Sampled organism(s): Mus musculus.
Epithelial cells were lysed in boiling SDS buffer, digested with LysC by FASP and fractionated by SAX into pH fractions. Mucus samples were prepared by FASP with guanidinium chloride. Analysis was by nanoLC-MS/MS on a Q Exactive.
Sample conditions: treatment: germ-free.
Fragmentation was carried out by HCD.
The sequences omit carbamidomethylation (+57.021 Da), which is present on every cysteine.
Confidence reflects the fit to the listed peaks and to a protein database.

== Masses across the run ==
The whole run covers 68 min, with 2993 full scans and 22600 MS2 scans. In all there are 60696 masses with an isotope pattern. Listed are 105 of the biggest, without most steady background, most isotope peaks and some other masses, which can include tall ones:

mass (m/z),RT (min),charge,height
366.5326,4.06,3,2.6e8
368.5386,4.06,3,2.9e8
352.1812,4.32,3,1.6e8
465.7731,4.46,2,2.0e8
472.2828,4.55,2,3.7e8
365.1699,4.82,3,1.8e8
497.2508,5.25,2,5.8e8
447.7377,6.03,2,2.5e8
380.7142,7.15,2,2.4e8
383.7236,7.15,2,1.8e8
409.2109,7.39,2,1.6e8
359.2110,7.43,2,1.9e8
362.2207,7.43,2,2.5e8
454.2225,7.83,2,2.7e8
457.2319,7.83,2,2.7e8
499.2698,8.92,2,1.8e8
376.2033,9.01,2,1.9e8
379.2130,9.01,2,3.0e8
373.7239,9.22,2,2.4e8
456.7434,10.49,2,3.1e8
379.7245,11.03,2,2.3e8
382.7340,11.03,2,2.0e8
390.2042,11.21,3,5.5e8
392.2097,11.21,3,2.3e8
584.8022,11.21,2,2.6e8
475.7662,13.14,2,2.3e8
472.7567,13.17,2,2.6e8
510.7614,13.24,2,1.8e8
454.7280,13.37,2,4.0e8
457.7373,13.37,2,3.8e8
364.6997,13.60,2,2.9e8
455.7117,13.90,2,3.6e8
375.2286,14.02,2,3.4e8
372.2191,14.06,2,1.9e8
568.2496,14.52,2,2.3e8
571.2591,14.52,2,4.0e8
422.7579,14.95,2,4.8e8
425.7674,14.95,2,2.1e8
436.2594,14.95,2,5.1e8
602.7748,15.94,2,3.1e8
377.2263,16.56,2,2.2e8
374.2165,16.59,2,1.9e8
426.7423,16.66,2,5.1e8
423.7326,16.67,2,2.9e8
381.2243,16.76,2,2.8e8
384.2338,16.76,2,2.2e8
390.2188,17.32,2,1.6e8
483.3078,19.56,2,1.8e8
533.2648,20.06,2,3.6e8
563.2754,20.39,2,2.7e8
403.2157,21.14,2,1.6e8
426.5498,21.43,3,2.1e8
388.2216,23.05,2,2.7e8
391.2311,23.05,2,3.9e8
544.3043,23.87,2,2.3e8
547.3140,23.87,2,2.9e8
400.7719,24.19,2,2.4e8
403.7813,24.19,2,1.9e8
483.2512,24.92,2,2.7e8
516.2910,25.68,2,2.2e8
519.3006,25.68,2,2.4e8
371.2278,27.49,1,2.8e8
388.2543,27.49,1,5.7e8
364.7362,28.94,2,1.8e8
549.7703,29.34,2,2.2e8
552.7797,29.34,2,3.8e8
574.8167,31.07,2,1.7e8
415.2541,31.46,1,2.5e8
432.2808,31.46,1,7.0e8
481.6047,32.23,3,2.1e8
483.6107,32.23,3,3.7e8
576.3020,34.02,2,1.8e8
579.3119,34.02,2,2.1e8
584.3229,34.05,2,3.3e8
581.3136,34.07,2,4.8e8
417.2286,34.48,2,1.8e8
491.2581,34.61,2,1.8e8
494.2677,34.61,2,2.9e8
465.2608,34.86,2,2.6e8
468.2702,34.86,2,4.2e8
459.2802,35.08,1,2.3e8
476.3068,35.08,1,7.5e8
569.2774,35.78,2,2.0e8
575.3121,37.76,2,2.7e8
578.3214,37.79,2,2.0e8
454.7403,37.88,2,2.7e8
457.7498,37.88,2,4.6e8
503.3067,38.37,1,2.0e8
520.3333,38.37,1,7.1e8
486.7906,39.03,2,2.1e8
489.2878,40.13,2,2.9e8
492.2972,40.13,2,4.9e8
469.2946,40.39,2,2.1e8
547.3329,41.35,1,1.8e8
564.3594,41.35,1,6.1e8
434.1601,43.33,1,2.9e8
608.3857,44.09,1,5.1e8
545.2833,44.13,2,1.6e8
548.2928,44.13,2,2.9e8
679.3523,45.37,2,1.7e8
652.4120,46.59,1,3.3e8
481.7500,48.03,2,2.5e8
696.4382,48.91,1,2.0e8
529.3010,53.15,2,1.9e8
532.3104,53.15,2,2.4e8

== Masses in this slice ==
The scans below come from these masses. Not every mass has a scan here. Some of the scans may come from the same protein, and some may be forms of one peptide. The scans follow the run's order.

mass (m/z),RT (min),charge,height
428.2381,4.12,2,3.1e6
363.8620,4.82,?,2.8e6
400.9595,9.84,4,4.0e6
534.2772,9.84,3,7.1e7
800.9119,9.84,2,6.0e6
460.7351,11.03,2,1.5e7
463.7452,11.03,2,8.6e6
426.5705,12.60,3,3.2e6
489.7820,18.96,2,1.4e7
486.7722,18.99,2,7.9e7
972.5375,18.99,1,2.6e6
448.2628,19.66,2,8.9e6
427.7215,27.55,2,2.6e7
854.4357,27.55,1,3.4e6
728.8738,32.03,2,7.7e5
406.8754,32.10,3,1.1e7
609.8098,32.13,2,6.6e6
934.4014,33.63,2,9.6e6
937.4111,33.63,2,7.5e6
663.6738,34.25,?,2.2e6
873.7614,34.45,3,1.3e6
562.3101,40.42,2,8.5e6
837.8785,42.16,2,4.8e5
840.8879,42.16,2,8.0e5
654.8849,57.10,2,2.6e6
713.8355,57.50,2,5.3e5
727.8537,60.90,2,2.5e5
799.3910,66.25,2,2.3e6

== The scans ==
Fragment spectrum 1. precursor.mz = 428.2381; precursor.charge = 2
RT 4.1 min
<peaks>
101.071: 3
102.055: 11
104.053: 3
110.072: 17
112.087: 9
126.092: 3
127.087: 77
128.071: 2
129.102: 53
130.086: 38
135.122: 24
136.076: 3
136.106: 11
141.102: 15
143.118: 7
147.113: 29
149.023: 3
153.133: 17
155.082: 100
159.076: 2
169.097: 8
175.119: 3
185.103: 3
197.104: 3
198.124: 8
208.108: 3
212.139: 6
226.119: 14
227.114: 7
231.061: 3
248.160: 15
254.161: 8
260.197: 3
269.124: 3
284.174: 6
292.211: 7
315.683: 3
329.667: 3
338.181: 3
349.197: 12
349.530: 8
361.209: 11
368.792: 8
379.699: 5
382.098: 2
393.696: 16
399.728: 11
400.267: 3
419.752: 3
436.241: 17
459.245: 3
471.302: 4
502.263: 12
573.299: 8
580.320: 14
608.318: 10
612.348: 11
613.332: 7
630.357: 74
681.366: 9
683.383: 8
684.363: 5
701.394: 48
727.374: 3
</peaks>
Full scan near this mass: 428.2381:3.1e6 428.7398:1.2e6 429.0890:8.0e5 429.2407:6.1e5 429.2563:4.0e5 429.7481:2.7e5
Peak labels:
m/z 155.08: b2
m/z 127.09: a2
m/z 630.36: y5
m/z 129.10: y1-H2O
m/z 701.39: y6
m/z 130.09: y1-NH3
m/z 147.11: y1
m/z 248.16: y2
m/z 141.10: internal-PA-CO
m/z 226.12: b3
m/z 580.32: a6
m/z 399.73: y7^2
m/z 102.06: immonium E
m/z 612.35: y5-H2O
m/z 608.32: b6
m/z 112.09: immonium R-NH3
m/z 254.16: internal-PR
m/z 683.38: y6-H2O
m/z 198.12: a3
m/z 169.10: internal-PA
m/z 613.33: y5-NH3
m/z 684.36: y6-NH3
m/z 208.11: b3-H2O
m/z 315.68: y5^2
Potential peptides: {"GPAPRETK": "near certain"}
Protein: Actin-related protein 2/3 complex subunit 3 (Arpc3, Q9JM76)

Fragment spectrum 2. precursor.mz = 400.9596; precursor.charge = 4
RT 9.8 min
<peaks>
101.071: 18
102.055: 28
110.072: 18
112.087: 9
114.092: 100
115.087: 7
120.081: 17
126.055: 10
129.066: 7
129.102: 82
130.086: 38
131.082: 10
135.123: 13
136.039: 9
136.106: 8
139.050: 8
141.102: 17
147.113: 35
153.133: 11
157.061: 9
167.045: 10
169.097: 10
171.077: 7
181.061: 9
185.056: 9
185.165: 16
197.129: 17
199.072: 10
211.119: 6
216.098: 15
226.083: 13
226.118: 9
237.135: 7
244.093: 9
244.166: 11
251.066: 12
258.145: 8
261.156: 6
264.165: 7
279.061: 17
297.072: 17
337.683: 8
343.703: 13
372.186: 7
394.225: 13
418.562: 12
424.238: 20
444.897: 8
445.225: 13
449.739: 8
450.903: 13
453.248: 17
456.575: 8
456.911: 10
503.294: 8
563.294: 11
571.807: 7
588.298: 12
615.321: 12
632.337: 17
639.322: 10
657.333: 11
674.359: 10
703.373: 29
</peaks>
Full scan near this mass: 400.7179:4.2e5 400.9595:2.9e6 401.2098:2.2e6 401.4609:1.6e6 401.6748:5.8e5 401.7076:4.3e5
Peak labels:
m/z 129.10: y1-H2O
m/z 130.09: y1-NH3
m/z 147.11: y1
m/z 102.06: immonium E
m/z 424.24: y10^3
m/z 101.07: immonium Q
m/z 453.25: y11^3
m/z 216.10: a2
m/z 226.08: b2-H2O
m/z 394.23: y6^2
m/z 657.33: y5-NH3
m/z 674.36: y5
m/z 131.08: y2^2
m/z 244.09: b2
m/z 112.09: immonium R-NH3
m/z 449.74: y7-NH3^2
m/z 337.68: y5^2
m/z 372.19: y3-NH3
m/z 261.16: y2
Potential peptides: {"NESARQQLERQNK": "near certain"}
Protein: Myosin-11 (Myh11, O08638)

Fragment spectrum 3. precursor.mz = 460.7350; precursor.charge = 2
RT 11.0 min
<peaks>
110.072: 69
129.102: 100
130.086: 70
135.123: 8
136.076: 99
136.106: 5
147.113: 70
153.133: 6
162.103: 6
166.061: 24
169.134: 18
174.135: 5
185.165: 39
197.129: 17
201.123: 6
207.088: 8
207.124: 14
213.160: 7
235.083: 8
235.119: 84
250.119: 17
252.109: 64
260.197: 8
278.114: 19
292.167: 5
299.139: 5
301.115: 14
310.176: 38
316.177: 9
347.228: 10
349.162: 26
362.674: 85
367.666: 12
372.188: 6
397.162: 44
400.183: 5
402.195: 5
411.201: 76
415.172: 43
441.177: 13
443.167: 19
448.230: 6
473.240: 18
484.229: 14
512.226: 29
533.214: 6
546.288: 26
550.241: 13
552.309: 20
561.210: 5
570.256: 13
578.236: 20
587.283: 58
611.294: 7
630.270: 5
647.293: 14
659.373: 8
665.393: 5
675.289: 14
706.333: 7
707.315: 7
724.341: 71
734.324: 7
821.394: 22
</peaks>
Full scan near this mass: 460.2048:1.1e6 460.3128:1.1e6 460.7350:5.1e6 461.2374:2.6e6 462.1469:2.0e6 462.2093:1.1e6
Peak labels:
m/z 129.10: y1-H2O
m/z 136.08: immonium Y
m/z 362.67: y5^2
m/z 235.12: internal-PH
m/z 411.20: y6^2
m/z 724.34: y5
m/z 130.09: y1-NH3
m/z 147.11: y1
m/z 110.07: immonium H
m/z 252.11: internal-HN
m/z 587.28: y4
m/z 415.17: internal-HNY
m/z 310.18: y2
m/z 512.23: internal-PHNY
m/z 349.16: internal-PHN
m/z 821.39: y6
m/z 578.24: internal-HNYY
m/z 278.11: internal-NY
m/z 473.24: y3
m/z 169.13: a2
m/z 250.12: internal-NY-CO
m/z 197.13: b2
m/z 675.29: internal-PHNYY
m/z 207.12: internal-PH-CO
m/z 441.18: internal-NYY
m/z 570.26: y4-NH3
m/z 316.18: b3-H2O
m/z 611.29: b5
m/z 707.32: y5-NH3
m/z 448.23: b4
m/z 292.17: y2-H2O
Potential peptides: {"VPHNYYK": "near certain"}
Protein: Mucin-2 (Fcgbpl1, E9PVG8)

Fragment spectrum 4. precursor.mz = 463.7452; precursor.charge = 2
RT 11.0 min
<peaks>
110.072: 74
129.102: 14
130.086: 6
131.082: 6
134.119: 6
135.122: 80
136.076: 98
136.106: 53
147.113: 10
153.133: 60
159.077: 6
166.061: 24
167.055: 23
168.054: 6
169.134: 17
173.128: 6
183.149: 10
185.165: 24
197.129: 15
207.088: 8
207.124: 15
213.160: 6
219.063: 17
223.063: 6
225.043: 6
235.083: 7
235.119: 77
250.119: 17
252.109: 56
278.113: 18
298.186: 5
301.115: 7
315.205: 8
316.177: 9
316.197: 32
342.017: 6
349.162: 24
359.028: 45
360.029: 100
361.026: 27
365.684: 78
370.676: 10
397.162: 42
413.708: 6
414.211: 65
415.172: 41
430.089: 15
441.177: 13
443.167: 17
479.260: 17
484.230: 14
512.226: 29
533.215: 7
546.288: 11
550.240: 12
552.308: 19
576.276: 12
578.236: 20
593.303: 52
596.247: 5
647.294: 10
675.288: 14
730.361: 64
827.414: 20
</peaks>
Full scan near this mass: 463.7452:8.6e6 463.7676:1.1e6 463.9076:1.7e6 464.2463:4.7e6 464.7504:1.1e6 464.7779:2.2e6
Relative to scan 3, this peptide measures about 6.02 Da heavier. The peaks in common include that scan's b2. Shifted by that mass: that scan's y1 to 153.13, y2 to 316.20, y3 to 479.26, y4 to 593.30, y5 to 730.36.
Peak labels:
m/z 136.08: immonium Y
m/z 135.12: y1-H2O
m/z 365.68: y5^2
m/z 235.12: internal-PH
m/z 110.07: immonium H
m/z 414.21: y6^2
m/z 730.36: y5
m/z 153.13: y1
m/z 252.11: internal-HN
m/z 136.11: y1-NH3
m/z 593.30: y4
m/z 415.17: internal-HNY
m/z 316.20: y2
m/z 512.23: internal-PHNY
m/z 349.16: internal-PHN
m/z 578.24: internal-HNYY
m/z 827.41: y6
m/z 278.11: internal-NY
m/z 169.13: a2
m/z 479.26: y3
m/z 250.12: internal-NY-CO
m/z 197.13: b2
m/z 207.12: internal-PH-CO
m/z 675.29: internal-PHNYY
m/z 441.18: internal-NYY
m/z 576.28: y4-NH3
m/z 316.18: b3-H2O
m/z 298.19: y2-H2O
Potential peptides: {"VPHNYYK(+6)": "near certain"}
Protein: Mucin-2 (Fcgbpl1, E9PVG8)

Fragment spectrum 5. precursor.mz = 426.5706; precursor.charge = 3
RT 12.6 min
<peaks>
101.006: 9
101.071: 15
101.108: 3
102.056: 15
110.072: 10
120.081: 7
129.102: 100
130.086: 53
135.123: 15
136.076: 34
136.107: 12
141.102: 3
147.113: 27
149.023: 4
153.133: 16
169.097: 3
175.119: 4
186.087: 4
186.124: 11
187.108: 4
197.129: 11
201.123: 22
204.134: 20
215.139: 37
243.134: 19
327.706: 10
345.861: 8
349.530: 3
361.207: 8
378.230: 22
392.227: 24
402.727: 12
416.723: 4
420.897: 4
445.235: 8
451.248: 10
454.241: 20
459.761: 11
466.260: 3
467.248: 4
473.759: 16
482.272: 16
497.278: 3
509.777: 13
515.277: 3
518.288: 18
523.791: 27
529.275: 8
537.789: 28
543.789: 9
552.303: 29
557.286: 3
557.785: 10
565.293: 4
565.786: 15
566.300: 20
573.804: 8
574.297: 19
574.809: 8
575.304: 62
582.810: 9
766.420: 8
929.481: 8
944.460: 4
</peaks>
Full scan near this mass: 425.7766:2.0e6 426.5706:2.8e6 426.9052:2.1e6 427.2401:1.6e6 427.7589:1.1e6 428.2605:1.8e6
Peak labels:
m/z 129.10: y1-H2O
m/z 130.09: y1-NH3
m/z 215.14: a2
m/z 136.08: immonium Y
m/z 537.79: b8^2
m/z 147.11: y1
m/z 392.23: b6^2
m/z 204.13: y2
m/z 566.30: b9^2
m/z 574.30: y9-NH3^2
m/z 243.13: b2
m/z 518.29: y8^2
m/z 473.76: b7^2
m/z 101.07: immonium Q
m/z 102.06: immonium E
m/z 509.78: y8-NH3^2
m/z 186.12: y2-H2O
m/z 557.79: b9-NH3^2
m/z 327.71: b5^2
m/z 582.81: y9^2
m/z 766.42: b6-NH3
m/z 529.28: b8-NH3^2
m/z 573.80: y9-H2O^2
m/z 929.48: b7-NH3
m/z 345.86: y8^3
m/z 420.90: precursor-NH3^3
m/z 187.11: y2-NH3
m/z 186.09: internal-QG
m/z 101.11: immonium K
Potential peptides: {"LEVRREYQGK": "near certain"}
Protein: Mucin-2 (Fcgbpl1, E9PVG8)

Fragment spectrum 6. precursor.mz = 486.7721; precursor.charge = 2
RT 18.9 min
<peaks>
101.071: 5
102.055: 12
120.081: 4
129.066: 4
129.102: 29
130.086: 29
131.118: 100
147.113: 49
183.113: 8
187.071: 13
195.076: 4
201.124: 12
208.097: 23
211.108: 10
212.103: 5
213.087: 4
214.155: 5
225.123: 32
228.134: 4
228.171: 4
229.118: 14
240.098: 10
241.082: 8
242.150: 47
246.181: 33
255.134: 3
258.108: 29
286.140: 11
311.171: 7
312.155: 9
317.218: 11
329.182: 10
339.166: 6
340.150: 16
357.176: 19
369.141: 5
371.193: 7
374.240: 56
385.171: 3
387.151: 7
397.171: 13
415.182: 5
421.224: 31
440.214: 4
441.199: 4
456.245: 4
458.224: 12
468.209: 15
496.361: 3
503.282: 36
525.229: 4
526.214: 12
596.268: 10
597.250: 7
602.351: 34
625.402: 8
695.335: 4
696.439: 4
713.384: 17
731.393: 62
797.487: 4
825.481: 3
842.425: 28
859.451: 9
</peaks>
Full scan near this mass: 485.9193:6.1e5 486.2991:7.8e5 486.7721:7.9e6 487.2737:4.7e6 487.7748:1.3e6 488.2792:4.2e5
Peak labels:
m/z 731.39: y7
m/z 374.24: y4
m/z 147.11: y1
m/z 242.15: b2
m/z 503.28: y5
m/z 602.35: y6
m/z 246.18: y2
m/z 225.12: b2-NH3
m/z 421.22: y8-H2O^2
m/z 130.09: y1-NH3
m/z 129.10: y1-H2O
m/z 258.11: internal-QE
m/z 842.43: y8-NH3
m/z 357.18: internal-QEV
m/z 713.38: y7-H2O
m/z 229.12: internal-EV
m/z 187.07: internal-EG
m/z 201.12: internal-EV-CO
m/z 102.06: immonium E
m/z 286.14: internal-VEG
m/z 317.22: y3
m/z 240.10: internal-QE-H2O
m/z 211.11: internal-EV-H2O
m/z 859.45: y8
m/z 371.19: b3
m/z 339.17: internal-QEV-H2O
m/z 214.16: a2
m/z 415.18: internal-EVEG
m/z 101.07: immonium Q
m/z 228.17: y2-H2O
m/z 228.13: internal-GAV
m/z 129.07: internal-GA
Potential peptides: {"LQEVEGAVK": "near certain"}
Protein: Myosin-11 (Myh11, O08638)

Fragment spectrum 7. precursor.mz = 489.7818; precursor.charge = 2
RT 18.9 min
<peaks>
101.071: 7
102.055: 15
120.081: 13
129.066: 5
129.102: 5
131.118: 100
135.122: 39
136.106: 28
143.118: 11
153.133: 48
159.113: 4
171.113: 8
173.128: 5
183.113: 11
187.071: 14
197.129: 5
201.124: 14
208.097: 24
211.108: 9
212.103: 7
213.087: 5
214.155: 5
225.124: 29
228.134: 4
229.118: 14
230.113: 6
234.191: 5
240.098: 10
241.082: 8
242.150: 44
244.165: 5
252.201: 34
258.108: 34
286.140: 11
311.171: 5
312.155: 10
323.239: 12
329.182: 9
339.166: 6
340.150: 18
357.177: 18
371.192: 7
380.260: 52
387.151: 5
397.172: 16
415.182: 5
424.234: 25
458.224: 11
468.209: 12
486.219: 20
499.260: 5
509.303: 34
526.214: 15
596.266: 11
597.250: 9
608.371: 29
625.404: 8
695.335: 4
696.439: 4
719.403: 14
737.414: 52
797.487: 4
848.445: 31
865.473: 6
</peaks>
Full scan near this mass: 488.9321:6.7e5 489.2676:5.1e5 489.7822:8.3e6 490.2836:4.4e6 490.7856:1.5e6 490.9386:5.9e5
Relative to scan 6, the neutral mass is about 6.02 Da heavier. The peaks in common include scan 6's b2 and b3. Moved by the same mass: scan 6's y1 to 153.13, y2 to 252.20, y3 to 323.24, y4 to 380.26, y5 to 509.30.
Peak labels:
m/z 737.41: y7
m/z 380.26: y4
m/z 153.13: y1
m/z 242.15: b2
m/z 135.12: y1-H2O
m/z 258.11: internal-QE
m/z 252.20: y2
m/z 509.30: y5
m/z 848.45: y8-NH3
m/z 225.12: b2-NH3
m/z 608.37: y6
m/z 136.11: y1-NH3
m/z 424.23: y8-H2O^2
m/z 486.22: internal-QEVE
m/z 357.18: internal-QEV
m/z 102.06: immonium E
m/z 229.12: internal-EV
m/z 201.12: internal-EV-CO
m/z 187.07: internal-EG
m/z 719.40: y7-H2O
m/z 323.24: y3
m/z 286.14: internal-VEG
m/z 143.12: internal-AV-CO
m/z 240.10: internal-QE-H2O
m/z 211.11: internal-EV-H2O
m/z 171.11: internal-AV
m/z 371.19: b3
m/z 101.07: immonium Q
m/z 339.17: internal-QEV-H2O
m/z 865.47: y8
m/z 230.11: internal-QE-CO
m/z 234.19: y2-H2O
m/z 214.16: a2
m/z 129.07: internal-GA
m/z 415.18: internal-EVEG
m/z 228.13: internal-GAV
Potential peptides: {"LQEVEGAVK(+6)": "near certain"}
Protein: Myosin-11 (Myh11, O08638)

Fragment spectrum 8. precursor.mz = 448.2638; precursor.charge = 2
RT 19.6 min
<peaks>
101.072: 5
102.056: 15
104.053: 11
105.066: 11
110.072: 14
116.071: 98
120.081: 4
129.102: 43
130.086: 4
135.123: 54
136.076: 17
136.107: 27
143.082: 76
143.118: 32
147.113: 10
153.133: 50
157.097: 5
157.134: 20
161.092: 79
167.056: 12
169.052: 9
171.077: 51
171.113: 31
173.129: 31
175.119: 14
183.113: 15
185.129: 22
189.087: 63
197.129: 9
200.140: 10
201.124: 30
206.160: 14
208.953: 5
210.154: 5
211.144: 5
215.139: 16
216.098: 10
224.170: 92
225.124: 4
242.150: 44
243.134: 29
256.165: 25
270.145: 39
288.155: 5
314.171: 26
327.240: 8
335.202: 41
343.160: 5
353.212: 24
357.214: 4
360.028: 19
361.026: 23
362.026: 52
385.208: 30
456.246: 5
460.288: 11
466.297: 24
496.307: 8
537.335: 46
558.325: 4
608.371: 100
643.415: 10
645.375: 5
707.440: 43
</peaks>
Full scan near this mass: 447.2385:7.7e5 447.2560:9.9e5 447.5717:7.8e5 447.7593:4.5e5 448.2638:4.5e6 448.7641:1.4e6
Peak labels:
m/z 608.37: y6
m/z 224.17: y2
m/z 161.09: a2
m/z 143.08: internal-AA
m/z 189.09: b2
m/z 135.12: y1-H2O
m/z 171.08: b2-H2O
m/z 153.13: y1
m/z 537.34: y5
m/z 242.15: internal-VAA
m/z 707.44: y7
m/z 335.20: y3-H2O
m/z 270.15: b3-H2O
m/z 143.12: internal-VA-CO
m/z 173.13: internal-TV-CO
m/z 171.11: internal-VA
m/z 201.12: internal-TV
m/z 385.21: internal-AALE
m/z 243.13: internal-LE
m/z 136.11: y1-NH3
m/z 314.17: internal-ALE
m/z 256.17: internal-AAL
m/z 466.30: y4
m/z 353.21: y3
m/z 185.13: internal-AL
m/z 157.13: internal-AL-CO
m/z 215.14: internal-LE-CO
m/z 102.06: immonium E
m/z 183.11: internal-TV-H2O
m/z 206.16: y2-H2O
m/z 288.16: b3
m/z 225.12: internal-LE-H2O
Potential peptides: {"STVAALEAK(+6)": "near certain"}
Protein: Myosin-11 (Myh11, O08638)

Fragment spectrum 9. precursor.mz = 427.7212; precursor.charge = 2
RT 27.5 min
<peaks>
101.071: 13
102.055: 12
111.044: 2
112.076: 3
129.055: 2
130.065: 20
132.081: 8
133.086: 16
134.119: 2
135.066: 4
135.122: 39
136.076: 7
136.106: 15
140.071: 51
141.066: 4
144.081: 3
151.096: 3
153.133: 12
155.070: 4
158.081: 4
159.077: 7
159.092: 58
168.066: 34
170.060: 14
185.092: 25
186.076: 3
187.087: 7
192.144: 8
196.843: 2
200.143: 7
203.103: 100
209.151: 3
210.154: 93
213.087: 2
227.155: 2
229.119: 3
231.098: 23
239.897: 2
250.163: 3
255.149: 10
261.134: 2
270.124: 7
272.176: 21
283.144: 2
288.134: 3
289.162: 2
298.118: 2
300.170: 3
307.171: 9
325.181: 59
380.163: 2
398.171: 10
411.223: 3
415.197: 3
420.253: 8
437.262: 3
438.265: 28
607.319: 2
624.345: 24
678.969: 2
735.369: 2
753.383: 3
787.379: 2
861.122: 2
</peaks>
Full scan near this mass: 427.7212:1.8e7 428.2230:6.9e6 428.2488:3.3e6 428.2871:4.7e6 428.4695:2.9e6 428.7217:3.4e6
Peak labels:
m/z 203.10: a2
m/z 210.15: y2
m/z 325.18: y3
m/z 159.09: immonium W
m/z 135.12: y1-H2O
m/z 438.27: y4
m/z 624.35: y5
m/z 231.10: b2
m/z 272.18: internal-WL-CO
m/z 136.11: y1-NH3
m/z 153.13: y1
m/z 102.06: immonium E
m/z 307.17: y3-H2O
m/z 420.25: y4-H2O
m/z 192.14: y2-H2O
m/z 415.20: internal-WLD
m/z 753.38: y6
m/z 229.12: internal-LD
m/z 300.17: internal-WL
m/z 607.32: y5-NH3
m/z 213.09: b2-H2O
Potential peptides: {"TEWLDGK(+6)": "near certain"}
Protein: Peptidyl-prolyl cis-trans isomerase A (Ppia, P17742)

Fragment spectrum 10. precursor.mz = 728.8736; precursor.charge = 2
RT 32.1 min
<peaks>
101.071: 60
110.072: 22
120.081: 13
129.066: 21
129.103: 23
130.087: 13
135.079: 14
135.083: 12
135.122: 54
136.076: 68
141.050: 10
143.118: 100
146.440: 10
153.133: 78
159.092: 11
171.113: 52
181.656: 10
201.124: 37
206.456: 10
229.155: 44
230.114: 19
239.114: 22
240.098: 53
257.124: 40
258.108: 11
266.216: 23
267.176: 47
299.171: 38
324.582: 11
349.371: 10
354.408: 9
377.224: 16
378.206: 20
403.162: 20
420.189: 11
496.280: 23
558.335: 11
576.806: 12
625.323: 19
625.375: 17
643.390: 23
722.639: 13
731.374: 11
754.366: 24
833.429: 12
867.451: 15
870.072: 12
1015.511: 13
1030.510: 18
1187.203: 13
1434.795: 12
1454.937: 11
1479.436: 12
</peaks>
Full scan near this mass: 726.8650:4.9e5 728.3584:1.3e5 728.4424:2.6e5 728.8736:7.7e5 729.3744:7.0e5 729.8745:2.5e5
Peak labels:
m/z 143.12: a2
m/z 153.13: y1
m/z 136.08: immonium Y
m/z 101.07: immonium Q
m/z 135.12: y1-H2O
m/z 171.11: b2
m/z 267.18: y2
m/z 299.17: b3
m/z 754.37: y6
m/z 496.28: y4
m/z 378.21: y3-NH3
m/z 625.32: y5
m/z 1030.51: y8
m/z 377.22: y3-H2O
m/z 867.45: y7
m/z 420.19: internal-QQY
Potential peptides: {"AVQQYLEETQNK(+6)": "near certain"}
Protein: A-kinase anchor protein 7 isoform alpha (Akap7, O55074)

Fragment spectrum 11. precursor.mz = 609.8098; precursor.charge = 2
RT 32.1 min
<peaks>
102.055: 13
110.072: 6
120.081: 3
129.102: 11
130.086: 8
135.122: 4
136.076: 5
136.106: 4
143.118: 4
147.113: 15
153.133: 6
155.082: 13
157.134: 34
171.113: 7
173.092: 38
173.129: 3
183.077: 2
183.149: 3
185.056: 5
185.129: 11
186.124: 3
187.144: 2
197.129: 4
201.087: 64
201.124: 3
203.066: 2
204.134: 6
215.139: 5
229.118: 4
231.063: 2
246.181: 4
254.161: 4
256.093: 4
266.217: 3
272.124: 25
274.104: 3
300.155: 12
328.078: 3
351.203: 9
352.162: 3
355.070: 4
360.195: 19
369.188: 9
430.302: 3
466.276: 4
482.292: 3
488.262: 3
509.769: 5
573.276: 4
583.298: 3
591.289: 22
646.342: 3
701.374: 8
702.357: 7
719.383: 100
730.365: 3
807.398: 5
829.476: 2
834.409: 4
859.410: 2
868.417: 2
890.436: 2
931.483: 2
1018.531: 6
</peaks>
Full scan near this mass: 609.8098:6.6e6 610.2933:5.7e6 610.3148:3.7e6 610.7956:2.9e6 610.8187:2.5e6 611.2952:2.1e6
Peak labels:
m/z 719.38: y6
m/z 201.09: b2
m/z 173.09: a2
m/z 157.13: internal-AI-CO
m/z 272.12: b3
m/z 360.20: y6^2
m/z 147.11: y1
m/z 102.06: immonium E
m/z 300.16: internal-AID
m/z 129.10: y1-H2O
m/z 185.13: internal-AI
m/z 369.19: internal-DPR
m/z 351.20: y3
m/z 130.09: y1-NH3
m/z 701.37: y6-H2O
m/z 702.36: y6-NH3
m/z 1018.53: y9
m/z 204.13: y2
m/z 509.77: y9^2
m/z 573.28: internal-PRDFG
m/z 254.16: internal-PR
m/z 834.41: y7
m/z 229.12: internal-ID
m/z 120.08: immonium F
m/z 186.12: y2-H2O
m/z 201.12: internal-ID-CO
m/z 868.42: b8
m/z 183.08: b2-H2O
Potential peptides: {"AEAIDPRDFGK": "near certain"}
Protein: Mucin-2 (Fcgbpl1, E9PVG8)

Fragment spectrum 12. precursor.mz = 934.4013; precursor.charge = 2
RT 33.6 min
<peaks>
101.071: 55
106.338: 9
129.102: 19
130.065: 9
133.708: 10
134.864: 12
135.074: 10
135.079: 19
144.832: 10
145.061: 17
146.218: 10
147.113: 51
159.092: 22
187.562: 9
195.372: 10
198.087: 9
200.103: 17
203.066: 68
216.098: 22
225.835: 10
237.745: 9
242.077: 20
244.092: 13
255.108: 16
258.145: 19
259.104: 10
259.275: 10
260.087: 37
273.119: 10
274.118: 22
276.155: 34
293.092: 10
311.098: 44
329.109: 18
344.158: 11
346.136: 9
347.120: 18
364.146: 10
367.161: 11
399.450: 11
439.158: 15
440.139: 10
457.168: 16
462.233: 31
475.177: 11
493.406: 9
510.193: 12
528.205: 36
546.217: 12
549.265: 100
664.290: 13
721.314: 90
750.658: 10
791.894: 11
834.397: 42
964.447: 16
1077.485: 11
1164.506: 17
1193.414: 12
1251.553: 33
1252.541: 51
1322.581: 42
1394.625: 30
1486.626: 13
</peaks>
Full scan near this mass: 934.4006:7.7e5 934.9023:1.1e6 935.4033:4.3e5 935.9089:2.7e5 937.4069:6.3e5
Peak labels:
m/z 549.27: y4
m/z 721.31: y6
m/z 203.07: b2
m/z 101.07: immonium Q
m/z 147.11: y1
m/z 834.40: y7
m/z 1322.58: y12
m/z 260.09: b3
m/z 528.21: b6-H2O
m/z 276.16: y2
m/z 1251.55: y11
m/z 462.23: y3
m/z 216.10: internal-SQ
m/z 274.12: internal-SW
m/z 159.09: immonium W
m/z 242.08: b3-H2O
m/z 258.15: y2-H2O
m/z 129.10: y1-H2O
m/z 347.12: b4
m/z 329.11: b4-H2O
m/z 1164.51: y10
m/z 200.10: internal-QA
m/z 145.06: internal-GS
m/z 457.17: b5-H2O
m/z 255.11: internal-GSQ-H2O
m/z 244.09: internal-NE
m/z 664.29: y5
m/z 546.22: b6
m/z 1077.49: y9
m/z 475.18: b5
m/z 344.16: internal-GSQA
m/z 273.12: internal-GSQ
m/z 198.09: internal-SQ-H2O
Potential peptides: {"SDGSQAASSNELGDSWEK": "near certain"}
Protein: Mucin-2 (Fcgbpl1, E9PVG8)

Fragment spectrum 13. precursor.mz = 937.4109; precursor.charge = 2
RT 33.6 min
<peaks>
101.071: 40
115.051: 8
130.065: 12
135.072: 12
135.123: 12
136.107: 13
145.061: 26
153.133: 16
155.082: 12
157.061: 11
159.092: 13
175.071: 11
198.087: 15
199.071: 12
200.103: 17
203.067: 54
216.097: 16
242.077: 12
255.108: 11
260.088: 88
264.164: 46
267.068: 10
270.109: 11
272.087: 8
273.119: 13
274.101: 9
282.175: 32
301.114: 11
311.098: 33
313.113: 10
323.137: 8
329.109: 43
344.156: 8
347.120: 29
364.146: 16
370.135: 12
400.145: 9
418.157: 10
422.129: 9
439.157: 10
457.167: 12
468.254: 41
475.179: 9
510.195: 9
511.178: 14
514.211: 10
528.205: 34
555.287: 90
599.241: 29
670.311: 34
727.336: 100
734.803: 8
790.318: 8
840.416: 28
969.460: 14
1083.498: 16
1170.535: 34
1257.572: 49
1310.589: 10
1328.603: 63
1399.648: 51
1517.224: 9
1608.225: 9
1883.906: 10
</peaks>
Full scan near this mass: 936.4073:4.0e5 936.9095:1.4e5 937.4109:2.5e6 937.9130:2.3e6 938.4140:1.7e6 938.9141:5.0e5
Compared with scan 12, this peptide measures about 6.02 Da heavier. Recurring here: scan 12's b2, b3, b4 and b5. Shifted by that mass: scan 12's y1 to 153.13, y2 to 282.18, y3 to 468.25, y4 to 555.29, y5 to 670.31.
Peak labels:
m/z 727.34: y6
m/z 555.29: y4
m/z 260.09: b3
m/z 1328.60: y12
m/z 203.07: b2
m/z 1399.65: y13
m/z 1257.57: y11
m/z 264.16: y2-H2O
m/z 329.11: b4-H2O
m/z 468.25: y3
m/z 101.07: immonium Q
m/z 1170.54: y10
m/z 528.21: b6-H2O
m/z 670.31: y5
m/z 282.18: y2
m/z 347.12: b4
m/z 599.24: b7-H2O
m/z 840.42: y7
m/z 145.06: internal-GS
m/z 200.10: internal-QA
m/z 1083.50: y9
m/z 216.10: internal-SQ
m/z 153.13: y1
m/z 198.09: internal-SQ-H2O
m/z 969.46: y8
m/z 136.11: y1-NH3
m/z 273.12: internal-GSQ
m/z 159.09: immonium W
m/z 135.12: y1-H2O
m/z 242.08: b3-H2O
m/z 457.17: b5-H2O
m/z 175.07: a2
m/z 255.11: internal-GSQ-H2O
m/z 418.16: internal-SSNE
m/z 1310.59: y12-H2O
m/z 475.18: b5
m/z 344.16: internal-GSQA
Potential peptides: {"SDGSQAASSNELGDSWEK(+6)": "near certain"}
Protein: Mucin-2 (Fcgbpl1, E9PVG8)

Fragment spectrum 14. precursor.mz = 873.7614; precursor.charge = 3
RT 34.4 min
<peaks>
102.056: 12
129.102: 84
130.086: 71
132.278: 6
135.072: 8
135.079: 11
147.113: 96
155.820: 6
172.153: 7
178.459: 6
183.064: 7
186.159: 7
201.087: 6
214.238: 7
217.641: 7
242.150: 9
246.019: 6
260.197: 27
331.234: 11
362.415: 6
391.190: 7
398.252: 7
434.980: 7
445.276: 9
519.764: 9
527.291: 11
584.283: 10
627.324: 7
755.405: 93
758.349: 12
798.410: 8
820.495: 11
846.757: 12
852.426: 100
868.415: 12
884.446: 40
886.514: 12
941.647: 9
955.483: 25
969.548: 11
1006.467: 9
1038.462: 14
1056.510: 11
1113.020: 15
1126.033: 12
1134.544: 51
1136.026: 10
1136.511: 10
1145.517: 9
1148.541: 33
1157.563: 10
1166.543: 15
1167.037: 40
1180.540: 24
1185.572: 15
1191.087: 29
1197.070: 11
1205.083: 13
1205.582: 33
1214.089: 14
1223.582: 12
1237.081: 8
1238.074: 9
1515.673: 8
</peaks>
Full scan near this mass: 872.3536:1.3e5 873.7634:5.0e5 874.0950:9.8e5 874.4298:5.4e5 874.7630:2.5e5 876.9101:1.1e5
Peak labels:
m/z 852.43: precursor-CH4SO^3
m/z 147.11: y1
m/z 755.41: b6
m/z 129.10: y1-H2O
m/z 130.09: y1-NH3
m/z 884.45: b7
m/z 260.20: y2
m/z 955.48: b8
m/z 1180.54: b21^2
m/z 1185.57: b10
m/z 1038.46: b18^2
m/z 868.42: y16^2
m/z 886.51: y8
m/z 758.35: b13^2
m/z 102.06: immonium E
m/z 527.29: b4
m/z 331.23: y3
m/z 969.55: y9-CH4SO
m/z 1136.03: b20-H2O^2
m/z 584.28: b10-H2O^2
m/z 1136.51: b20-NH3^2
m/z 242.15: b2
m/z 519.76: b9-H2O^2
m/z 445.28: y4
m/z 1237.08: b22^2
m/z 1515.67: b13
m/z 398.25: b3
m/z 201.09: internal-EA
Potential peptides: {"LQRELDEATESNEAM(ox)GREVNALK": "near certain"}
Protein: Myosin-11 (Myh11, O08638)

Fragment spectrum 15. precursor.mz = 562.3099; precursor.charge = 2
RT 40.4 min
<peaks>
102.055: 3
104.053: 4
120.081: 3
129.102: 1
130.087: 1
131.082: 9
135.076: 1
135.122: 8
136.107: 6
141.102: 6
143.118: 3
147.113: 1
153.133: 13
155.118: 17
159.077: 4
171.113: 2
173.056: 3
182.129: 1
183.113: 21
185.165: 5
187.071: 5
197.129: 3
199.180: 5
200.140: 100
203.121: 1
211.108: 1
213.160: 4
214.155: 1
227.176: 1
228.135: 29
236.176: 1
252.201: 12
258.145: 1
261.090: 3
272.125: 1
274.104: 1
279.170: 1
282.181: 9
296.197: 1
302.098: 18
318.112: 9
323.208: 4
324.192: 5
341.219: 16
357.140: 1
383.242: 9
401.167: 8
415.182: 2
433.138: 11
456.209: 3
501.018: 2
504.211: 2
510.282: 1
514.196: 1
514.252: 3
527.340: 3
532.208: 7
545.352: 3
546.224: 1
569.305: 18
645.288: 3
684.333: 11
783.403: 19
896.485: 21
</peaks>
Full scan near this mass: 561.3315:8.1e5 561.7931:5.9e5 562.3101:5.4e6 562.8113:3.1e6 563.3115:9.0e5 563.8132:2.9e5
Peak labels:
m/z 200.14: a2
m/z 228.14: b2
m/z 896.49: y8
m/z 783.40: y7
m/z 302.10: internal-DGE
m/z 569.31: y5
m/z 341.22: b3
m/z 153.13: y1
m/z 252.20: y2
m/z 684.33: y6
m/z 433.14: internal-DGEM
m/z 383.24: y3
m/z 318.11: internal-GEM
m/z 401.17: internal-VDGE
m/z 135.12: y1-H2O
m/z 136.11: y1-NH3
m/z 324.19: b3-NH3
m/z 185.17: internal-LV-CO
m/z 187.07: internal-GE
m/z 199.18: internal-LL-CO
m/z 104.05: immonium M
m/z 323.21: b3-H2O
m/z 159.08: internal-GE-CO
m/z 213.16: internal-LV
m/z 261.09: internal-EM
m/z 173.06: internal-DG
m/z 102.06: immonium E
m/z 272.13: internal-VDG
m/z 227.18: internal-LL
m/z 211.11: b2-NH3
Potential peptides: {"NLLVDGEMVK(+6)": "near certain"}
Protein: Mucin-2 (Fcgbpl1, E9PVG8)

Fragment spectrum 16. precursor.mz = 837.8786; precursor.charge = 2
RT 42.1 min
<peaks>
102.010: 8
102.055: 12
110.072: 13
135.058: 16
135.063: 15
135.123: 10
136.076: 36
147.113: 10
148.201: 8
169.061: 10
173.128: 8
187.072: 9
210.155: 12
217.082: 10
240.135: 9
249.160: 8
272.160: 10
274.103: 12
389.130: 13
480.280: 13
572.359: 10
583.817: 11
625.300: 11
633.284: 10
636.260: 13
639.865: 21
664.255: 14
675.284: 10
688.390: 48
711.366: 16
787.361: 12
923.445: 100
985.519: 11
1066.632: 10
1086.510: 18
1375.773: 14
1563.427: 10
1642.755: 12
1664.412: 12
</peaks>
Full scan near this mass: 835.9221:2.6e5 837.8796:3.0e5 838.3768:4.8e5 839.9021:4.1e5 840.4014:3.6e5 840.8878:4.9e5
Peak labels:
m/z 923.45: y9
m/z 136.08: immonium Y
m/z 1086.51: y10
m/z 711.37: y7
m/z 389.13: b4
m/z 480.28: y4
m/z 102.06: immonium E
m/z 274.10: internal-SEG
m/z 147.11: y1
Potential peptides: {"DSEGSLYPDGSSGYLK": "very likely"}
Protein: Hephaestin (Heph, Q9Z0Z4)

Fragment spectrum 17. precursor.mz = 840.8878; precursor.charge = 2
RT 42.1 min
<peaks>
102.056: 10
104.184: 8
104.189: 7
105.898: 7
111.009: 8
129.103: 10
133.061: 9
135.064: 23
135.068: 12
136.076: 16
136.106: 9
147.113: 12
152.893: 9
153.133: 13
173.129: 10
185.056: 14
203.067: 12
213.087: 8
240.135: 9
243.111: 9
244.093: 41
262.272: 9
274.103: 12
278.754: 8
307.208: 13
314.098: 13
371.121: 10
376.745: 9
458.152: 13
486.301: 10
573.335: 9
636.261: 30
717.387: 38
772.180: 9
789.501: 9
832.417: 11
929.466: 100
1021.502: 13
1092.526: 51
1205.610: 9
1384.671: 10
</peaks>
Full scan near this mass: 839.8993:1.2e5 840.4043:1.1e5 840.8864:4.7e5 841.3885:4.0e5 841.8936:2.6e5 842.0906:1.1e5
Compared with scan 16, the neutral mass is about 6.02 Da heavier. Moved by the same mass: that scan's y1 to 153.13, y4 to 486.30, y7 to 717.39, y9 to 929.47, y10 to 1092.53.
Peak labels:
m/z 929.47: y9
m/z 1092.53: y10
m/z 717.39: y7
m/z 136.08: immonium Y
m/z 185.06: b2-H2O
m/z 314.10: b3-H2O
m/z 153.13: y1
m/z 458.15: b5-H2O
m/z 274.10: internal-SEG
m/z 203.07: b2
m/z 832.42: y8
m/z 371.12: b4-H2O
m/z 102.06: immonium E
m/z 486.30: y4
m/z 1205.61: y11
m/z 573.34: y5
m/z 136.11: y1-NH3
m/z 213.09: internal-PD
Potential peptides: {"DSEGSLYPDGSSGYLK(+6)": "near certain"}
Protein: Hephaestin (Heph, Q9Z0Z4)

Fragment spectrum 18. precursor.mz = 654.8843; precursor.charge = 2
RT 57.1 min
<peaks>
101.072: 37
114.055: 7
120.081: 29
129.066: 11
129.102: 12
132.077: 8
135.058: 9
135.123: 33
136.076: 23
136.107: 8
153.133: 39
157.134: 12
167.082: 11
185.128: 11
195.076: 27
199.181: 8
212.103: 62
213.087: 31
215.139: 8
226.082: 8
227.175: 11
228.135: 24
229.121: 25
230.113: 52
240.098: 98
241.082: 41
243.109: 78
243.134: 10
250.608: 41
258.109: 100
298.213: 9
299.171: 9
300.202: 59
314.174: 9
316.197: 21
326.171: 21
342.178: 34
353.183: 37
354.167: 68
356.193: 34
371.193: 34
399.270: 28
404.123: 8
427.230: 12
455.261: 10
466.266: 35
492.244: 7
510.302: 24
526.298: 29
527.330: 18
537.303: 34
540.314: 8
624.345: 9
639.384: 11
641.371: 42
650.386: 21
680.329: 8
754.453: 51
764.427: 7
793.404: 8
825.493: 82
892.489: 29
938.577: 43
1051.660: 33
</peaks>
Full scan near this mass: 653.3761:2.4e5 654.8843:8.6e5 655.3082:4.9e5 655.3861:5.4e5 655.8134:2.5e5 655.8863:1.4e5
Peak labels:
m/z 258.11: b2
m/z 240.10: b2-H2O
m/z 825.49: y7
m/z 243.11: internal-NQ
m/z 354.17: b3-NH3
m/z 300.20: y2
m/z 230.11: a2
m/z 754.45: y6
m/z 938.58: y8
m/z 641.37: y5
m/z 241.08: b2-NH3
m/z 153.13: y1
m/z 353.18: b3-H2O
m/z 101.07: a1
m/z 466.27: b4-H2O
m/z 371.19: b3
m/z 537.30: b5-H2O
m/z 342.18: internal-NQV
m/z 356.19: internal-INQ
m/z 135.12: y1-H2O
m/z 1051.66: y9
m/z 120.08: immonium F
m/z 892.49: b8-H2O
m/z 399.27: y3
m/z 228.14: internal-IN
m/z 510.30: y4-NH3
m/z 650.39: b6-H2O
m/z 527.33: y4
m/z 427.23: internal-AINQ
m/z 157.13: internal-LA-CO
m/z 185.13: internal-LA
m/z 227.18: internal-IL
m/z 243.13: internal-EI
m/z 455.26: internal-INQV
m/z 299.17: internal-AIN
m/z 624.35: y5-NH3
m/z 298.21: internal-ILA
m/z 199.18: internal-IL-CO
m/z 136.11: y1-NH3
m/z 215.14: internal-EI-CO
m/z 764.43: b7-H2O
Potential peptides: {"QEILAINQVFK(+6)": "near certain"}
Protein: Pyrethroid hydrolase Ces2a (Ces2a, Q8QZR3)

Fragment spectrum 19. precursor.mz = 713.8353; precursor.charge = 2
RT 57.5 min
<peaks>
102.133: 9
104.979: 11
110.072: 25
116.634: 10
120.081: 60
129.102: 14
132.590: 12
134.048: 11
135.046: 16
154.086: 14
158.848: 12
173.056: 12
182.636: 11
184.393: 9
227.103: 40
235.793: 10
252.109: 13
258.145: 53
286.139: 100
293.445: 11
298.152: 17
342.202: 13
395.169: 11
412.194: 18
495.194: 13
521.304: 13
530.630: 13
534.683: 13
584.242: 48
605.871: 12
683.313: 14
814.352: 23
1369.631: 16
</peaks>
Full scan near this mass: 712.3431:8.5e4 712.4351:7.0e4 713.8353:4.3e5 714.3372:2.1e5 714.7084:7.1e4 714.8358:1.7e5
Peak labels:
m/z 286.14: b3
m/z 258.15: a3
m/z 584.24: y6
m/z 110.07: immonium H
m/z 814.35: y8
m/z 412.19: y4
m/z 298.15: y3
m/z 683.31: y7
m/z 252.11: internal-NH
m/z 342.20: internal-LLD
m/z 173.06: b2
m/z 395.17: y4-NH3
Potential peptides: {"DGLLDVMVGDNHAA": "near certain"}
Protein: Mucin-2 (Fcgbpl1, E9PVG8)

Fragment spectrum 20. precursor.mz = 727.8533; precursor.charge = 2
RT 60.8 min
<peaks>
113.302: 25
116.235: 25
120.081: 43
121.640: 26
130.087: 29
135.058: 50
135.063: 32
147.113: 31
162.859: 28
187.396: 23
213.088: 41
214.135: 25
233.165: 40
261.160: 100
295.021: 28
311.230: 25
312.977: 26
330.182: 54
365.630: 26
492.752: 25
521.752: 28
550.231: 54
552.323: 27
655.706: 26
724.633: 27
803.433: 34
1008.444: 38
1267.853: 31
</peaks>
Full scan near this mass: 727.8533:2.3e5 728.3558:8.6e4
Peak labels: nothing assigned
Potential peptides: no confident match

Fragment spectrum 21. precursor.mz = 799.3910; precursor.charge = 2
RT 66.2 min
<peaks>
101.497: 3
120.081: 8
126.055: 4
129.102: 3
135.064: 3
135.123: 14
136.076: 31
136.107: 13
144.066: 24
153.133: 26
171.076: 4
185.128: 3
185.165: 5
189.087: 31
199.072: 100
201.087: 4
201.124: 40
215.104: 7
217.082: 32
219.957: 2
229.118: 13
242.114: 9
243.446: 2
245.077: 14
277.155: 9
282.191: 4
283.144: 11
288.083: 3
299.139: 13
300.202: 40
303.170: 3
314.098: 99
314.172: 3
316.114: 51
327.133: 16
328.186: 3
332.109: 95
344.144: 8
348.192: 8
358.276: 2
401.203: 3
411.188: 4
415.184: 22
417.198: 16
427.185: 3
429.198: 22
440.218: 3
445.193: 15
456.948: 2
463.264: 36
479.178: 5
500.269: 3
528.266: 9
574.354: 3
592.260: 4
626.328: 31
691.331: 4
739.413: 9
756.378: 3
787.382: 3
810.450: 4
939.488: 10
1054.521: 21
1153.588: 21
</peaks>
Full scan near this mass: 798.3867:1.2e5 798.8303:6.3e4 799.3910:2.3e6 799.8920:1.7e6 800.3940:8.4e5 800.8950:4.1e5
Peak labels:
m/z 199.07: b2-H2O
m/z 314.10: b3-H2O
m/z 332.11: b3
m/z 316.11: internal-DEA
m/z 201.12: internal-DI-CO
m/z 300.20: y2
m/z 463.26: y3
m/z 217.08: b2
m/z 189.09: a2
m/z 626.33: y4
m/z 136.08: immonium Y
m/z 153.13: y1
m/z 429.20: internal-DEAI
m/z 415.18: internal-VDEA
m/z 1153.59: y9
m/z 1054.52: y8
m/z 417.20: a4
m/z 327.13: internal-YY
m/z 445.19: b4
m/z 245.08: internal-DE
m/z 135.12: y1-H2O
m/z 136.11: y1-NH3
m/z 229.12: internal-DI
m/z 299.14: internal-YY-CO
m/z 939.49: y7
m/z 739.41: y5
m/z 277.16: internal-IY
m/z 348.19: internal-AIY
m/z 120.08: immonium F
m/z 344.14: internal-VDE
m/z 215.10: internal-VD
m/z 810.45: y6
m/z 201.09: internal-EA
m/z 282.19: y2-H2O
m/z 328.19: internal-DIV
m/z 440.22: internal-IYY
m/z 314.17: internal-EAI
m/z 185.13: internal-AI
m/z 427.19: b4-H2O
Potential peptides: {"DTDIVDEAIYYFK(+6)": "near certain"}
Protein: Actin-related protein 2/3 complex subunit 3 (Arpc3, Q9JM76)

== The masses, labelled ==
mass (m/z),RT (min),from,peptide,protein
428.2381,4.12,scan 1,GPAPRETK,Arpc3
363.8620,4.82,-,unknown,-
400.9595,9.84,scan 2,NESARQQLERQNK,Myh11
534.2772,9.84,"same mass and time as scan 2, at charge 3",NESARQQLERQNK,Myh11
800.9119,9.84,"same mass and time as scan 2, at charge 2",NESARQQLERQNK,Myh11
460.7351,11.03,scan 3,VPHNYYK,Fcgbpl1
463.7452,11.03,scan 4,VPHNYYK(+6),Fcgbpl1
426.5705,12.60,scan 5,LEVRREYQGK,Fcgbpl1
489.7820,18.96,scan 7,LQEVEGAVK(+6),Myh11
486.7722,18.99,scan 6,LQEVEGAVK,Myh11
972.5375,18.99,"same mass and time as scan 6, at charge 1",LQEVEGAVK,Myh11
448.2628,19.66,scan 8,STVAALEAK(+6),Myh11
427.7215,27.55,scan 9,TEWLDGK(+6),Ppia
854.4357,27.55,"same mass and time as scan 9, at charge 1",TEWLDGK(+6),Ppia
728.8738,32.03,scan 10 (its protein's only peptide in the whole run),AVQQYLEETQNK(+6),Akap7 (rests on one peptide)
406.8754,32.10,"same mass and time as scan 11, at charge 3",AEAIDPRDFGK,Fcgbpl1
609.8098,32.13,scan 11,AEAIDPRDFGK,Fcgbpl1
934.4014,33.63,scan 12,SDGSQAASSNELGDSWEK,Fcgbpl1
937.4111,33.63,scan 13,SDGSQAASSNELGDSWEK(+6),Fcgbpl1
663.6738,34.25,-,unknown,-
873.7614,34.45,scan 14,LQRELDEATESNEAM(ox)GREVNALK,Myh11
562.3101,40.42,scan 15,NLLVDGEMVK(+6),Fcgbpl1
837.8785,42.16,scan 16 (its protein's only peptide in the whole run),DSEGSLYPDGSSGYLK,Heph (rests on one peptide)
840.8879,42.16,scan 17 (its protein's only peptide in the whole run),DSEGSLYPDGSSGYLK(+6),Heph (rests on one peptide)
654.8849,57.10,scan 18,QEILAINQVFK(+6),Ces2a
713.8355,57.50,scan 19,DGLLDVMVGDNHAA,Fcgbpl1
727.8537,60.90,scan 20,unknown,-
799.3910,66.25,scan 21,DTDIVDEAIYYFK(+6),Arpc3

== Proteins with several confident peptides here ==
- Scans 1 and 21: 2 peptides of Actin-related protein 2/3 complex subunit 3 (Arpc3, Q9JM76). These scans cover residues 30-50 of its 178 residues.
- Scans 2, 6, 7, 8 and 14: 4 peptides of Myosin-11 (Myh11, O08638). These scans cover residues 1783-1795, 1801-1809, 1814-1822 and 1903-1925 of its 1972 residues.
- Scans 3, 4, 5, 11, 12, 13, 15 and 19: 6 peptides of Mucin-2 (Fcgbpl1, E9PVG8). These scans cover residues 516-525, 604-614, 960-966, 986-1003, 1729-1738 and 2529-2542 of its 2581 residues.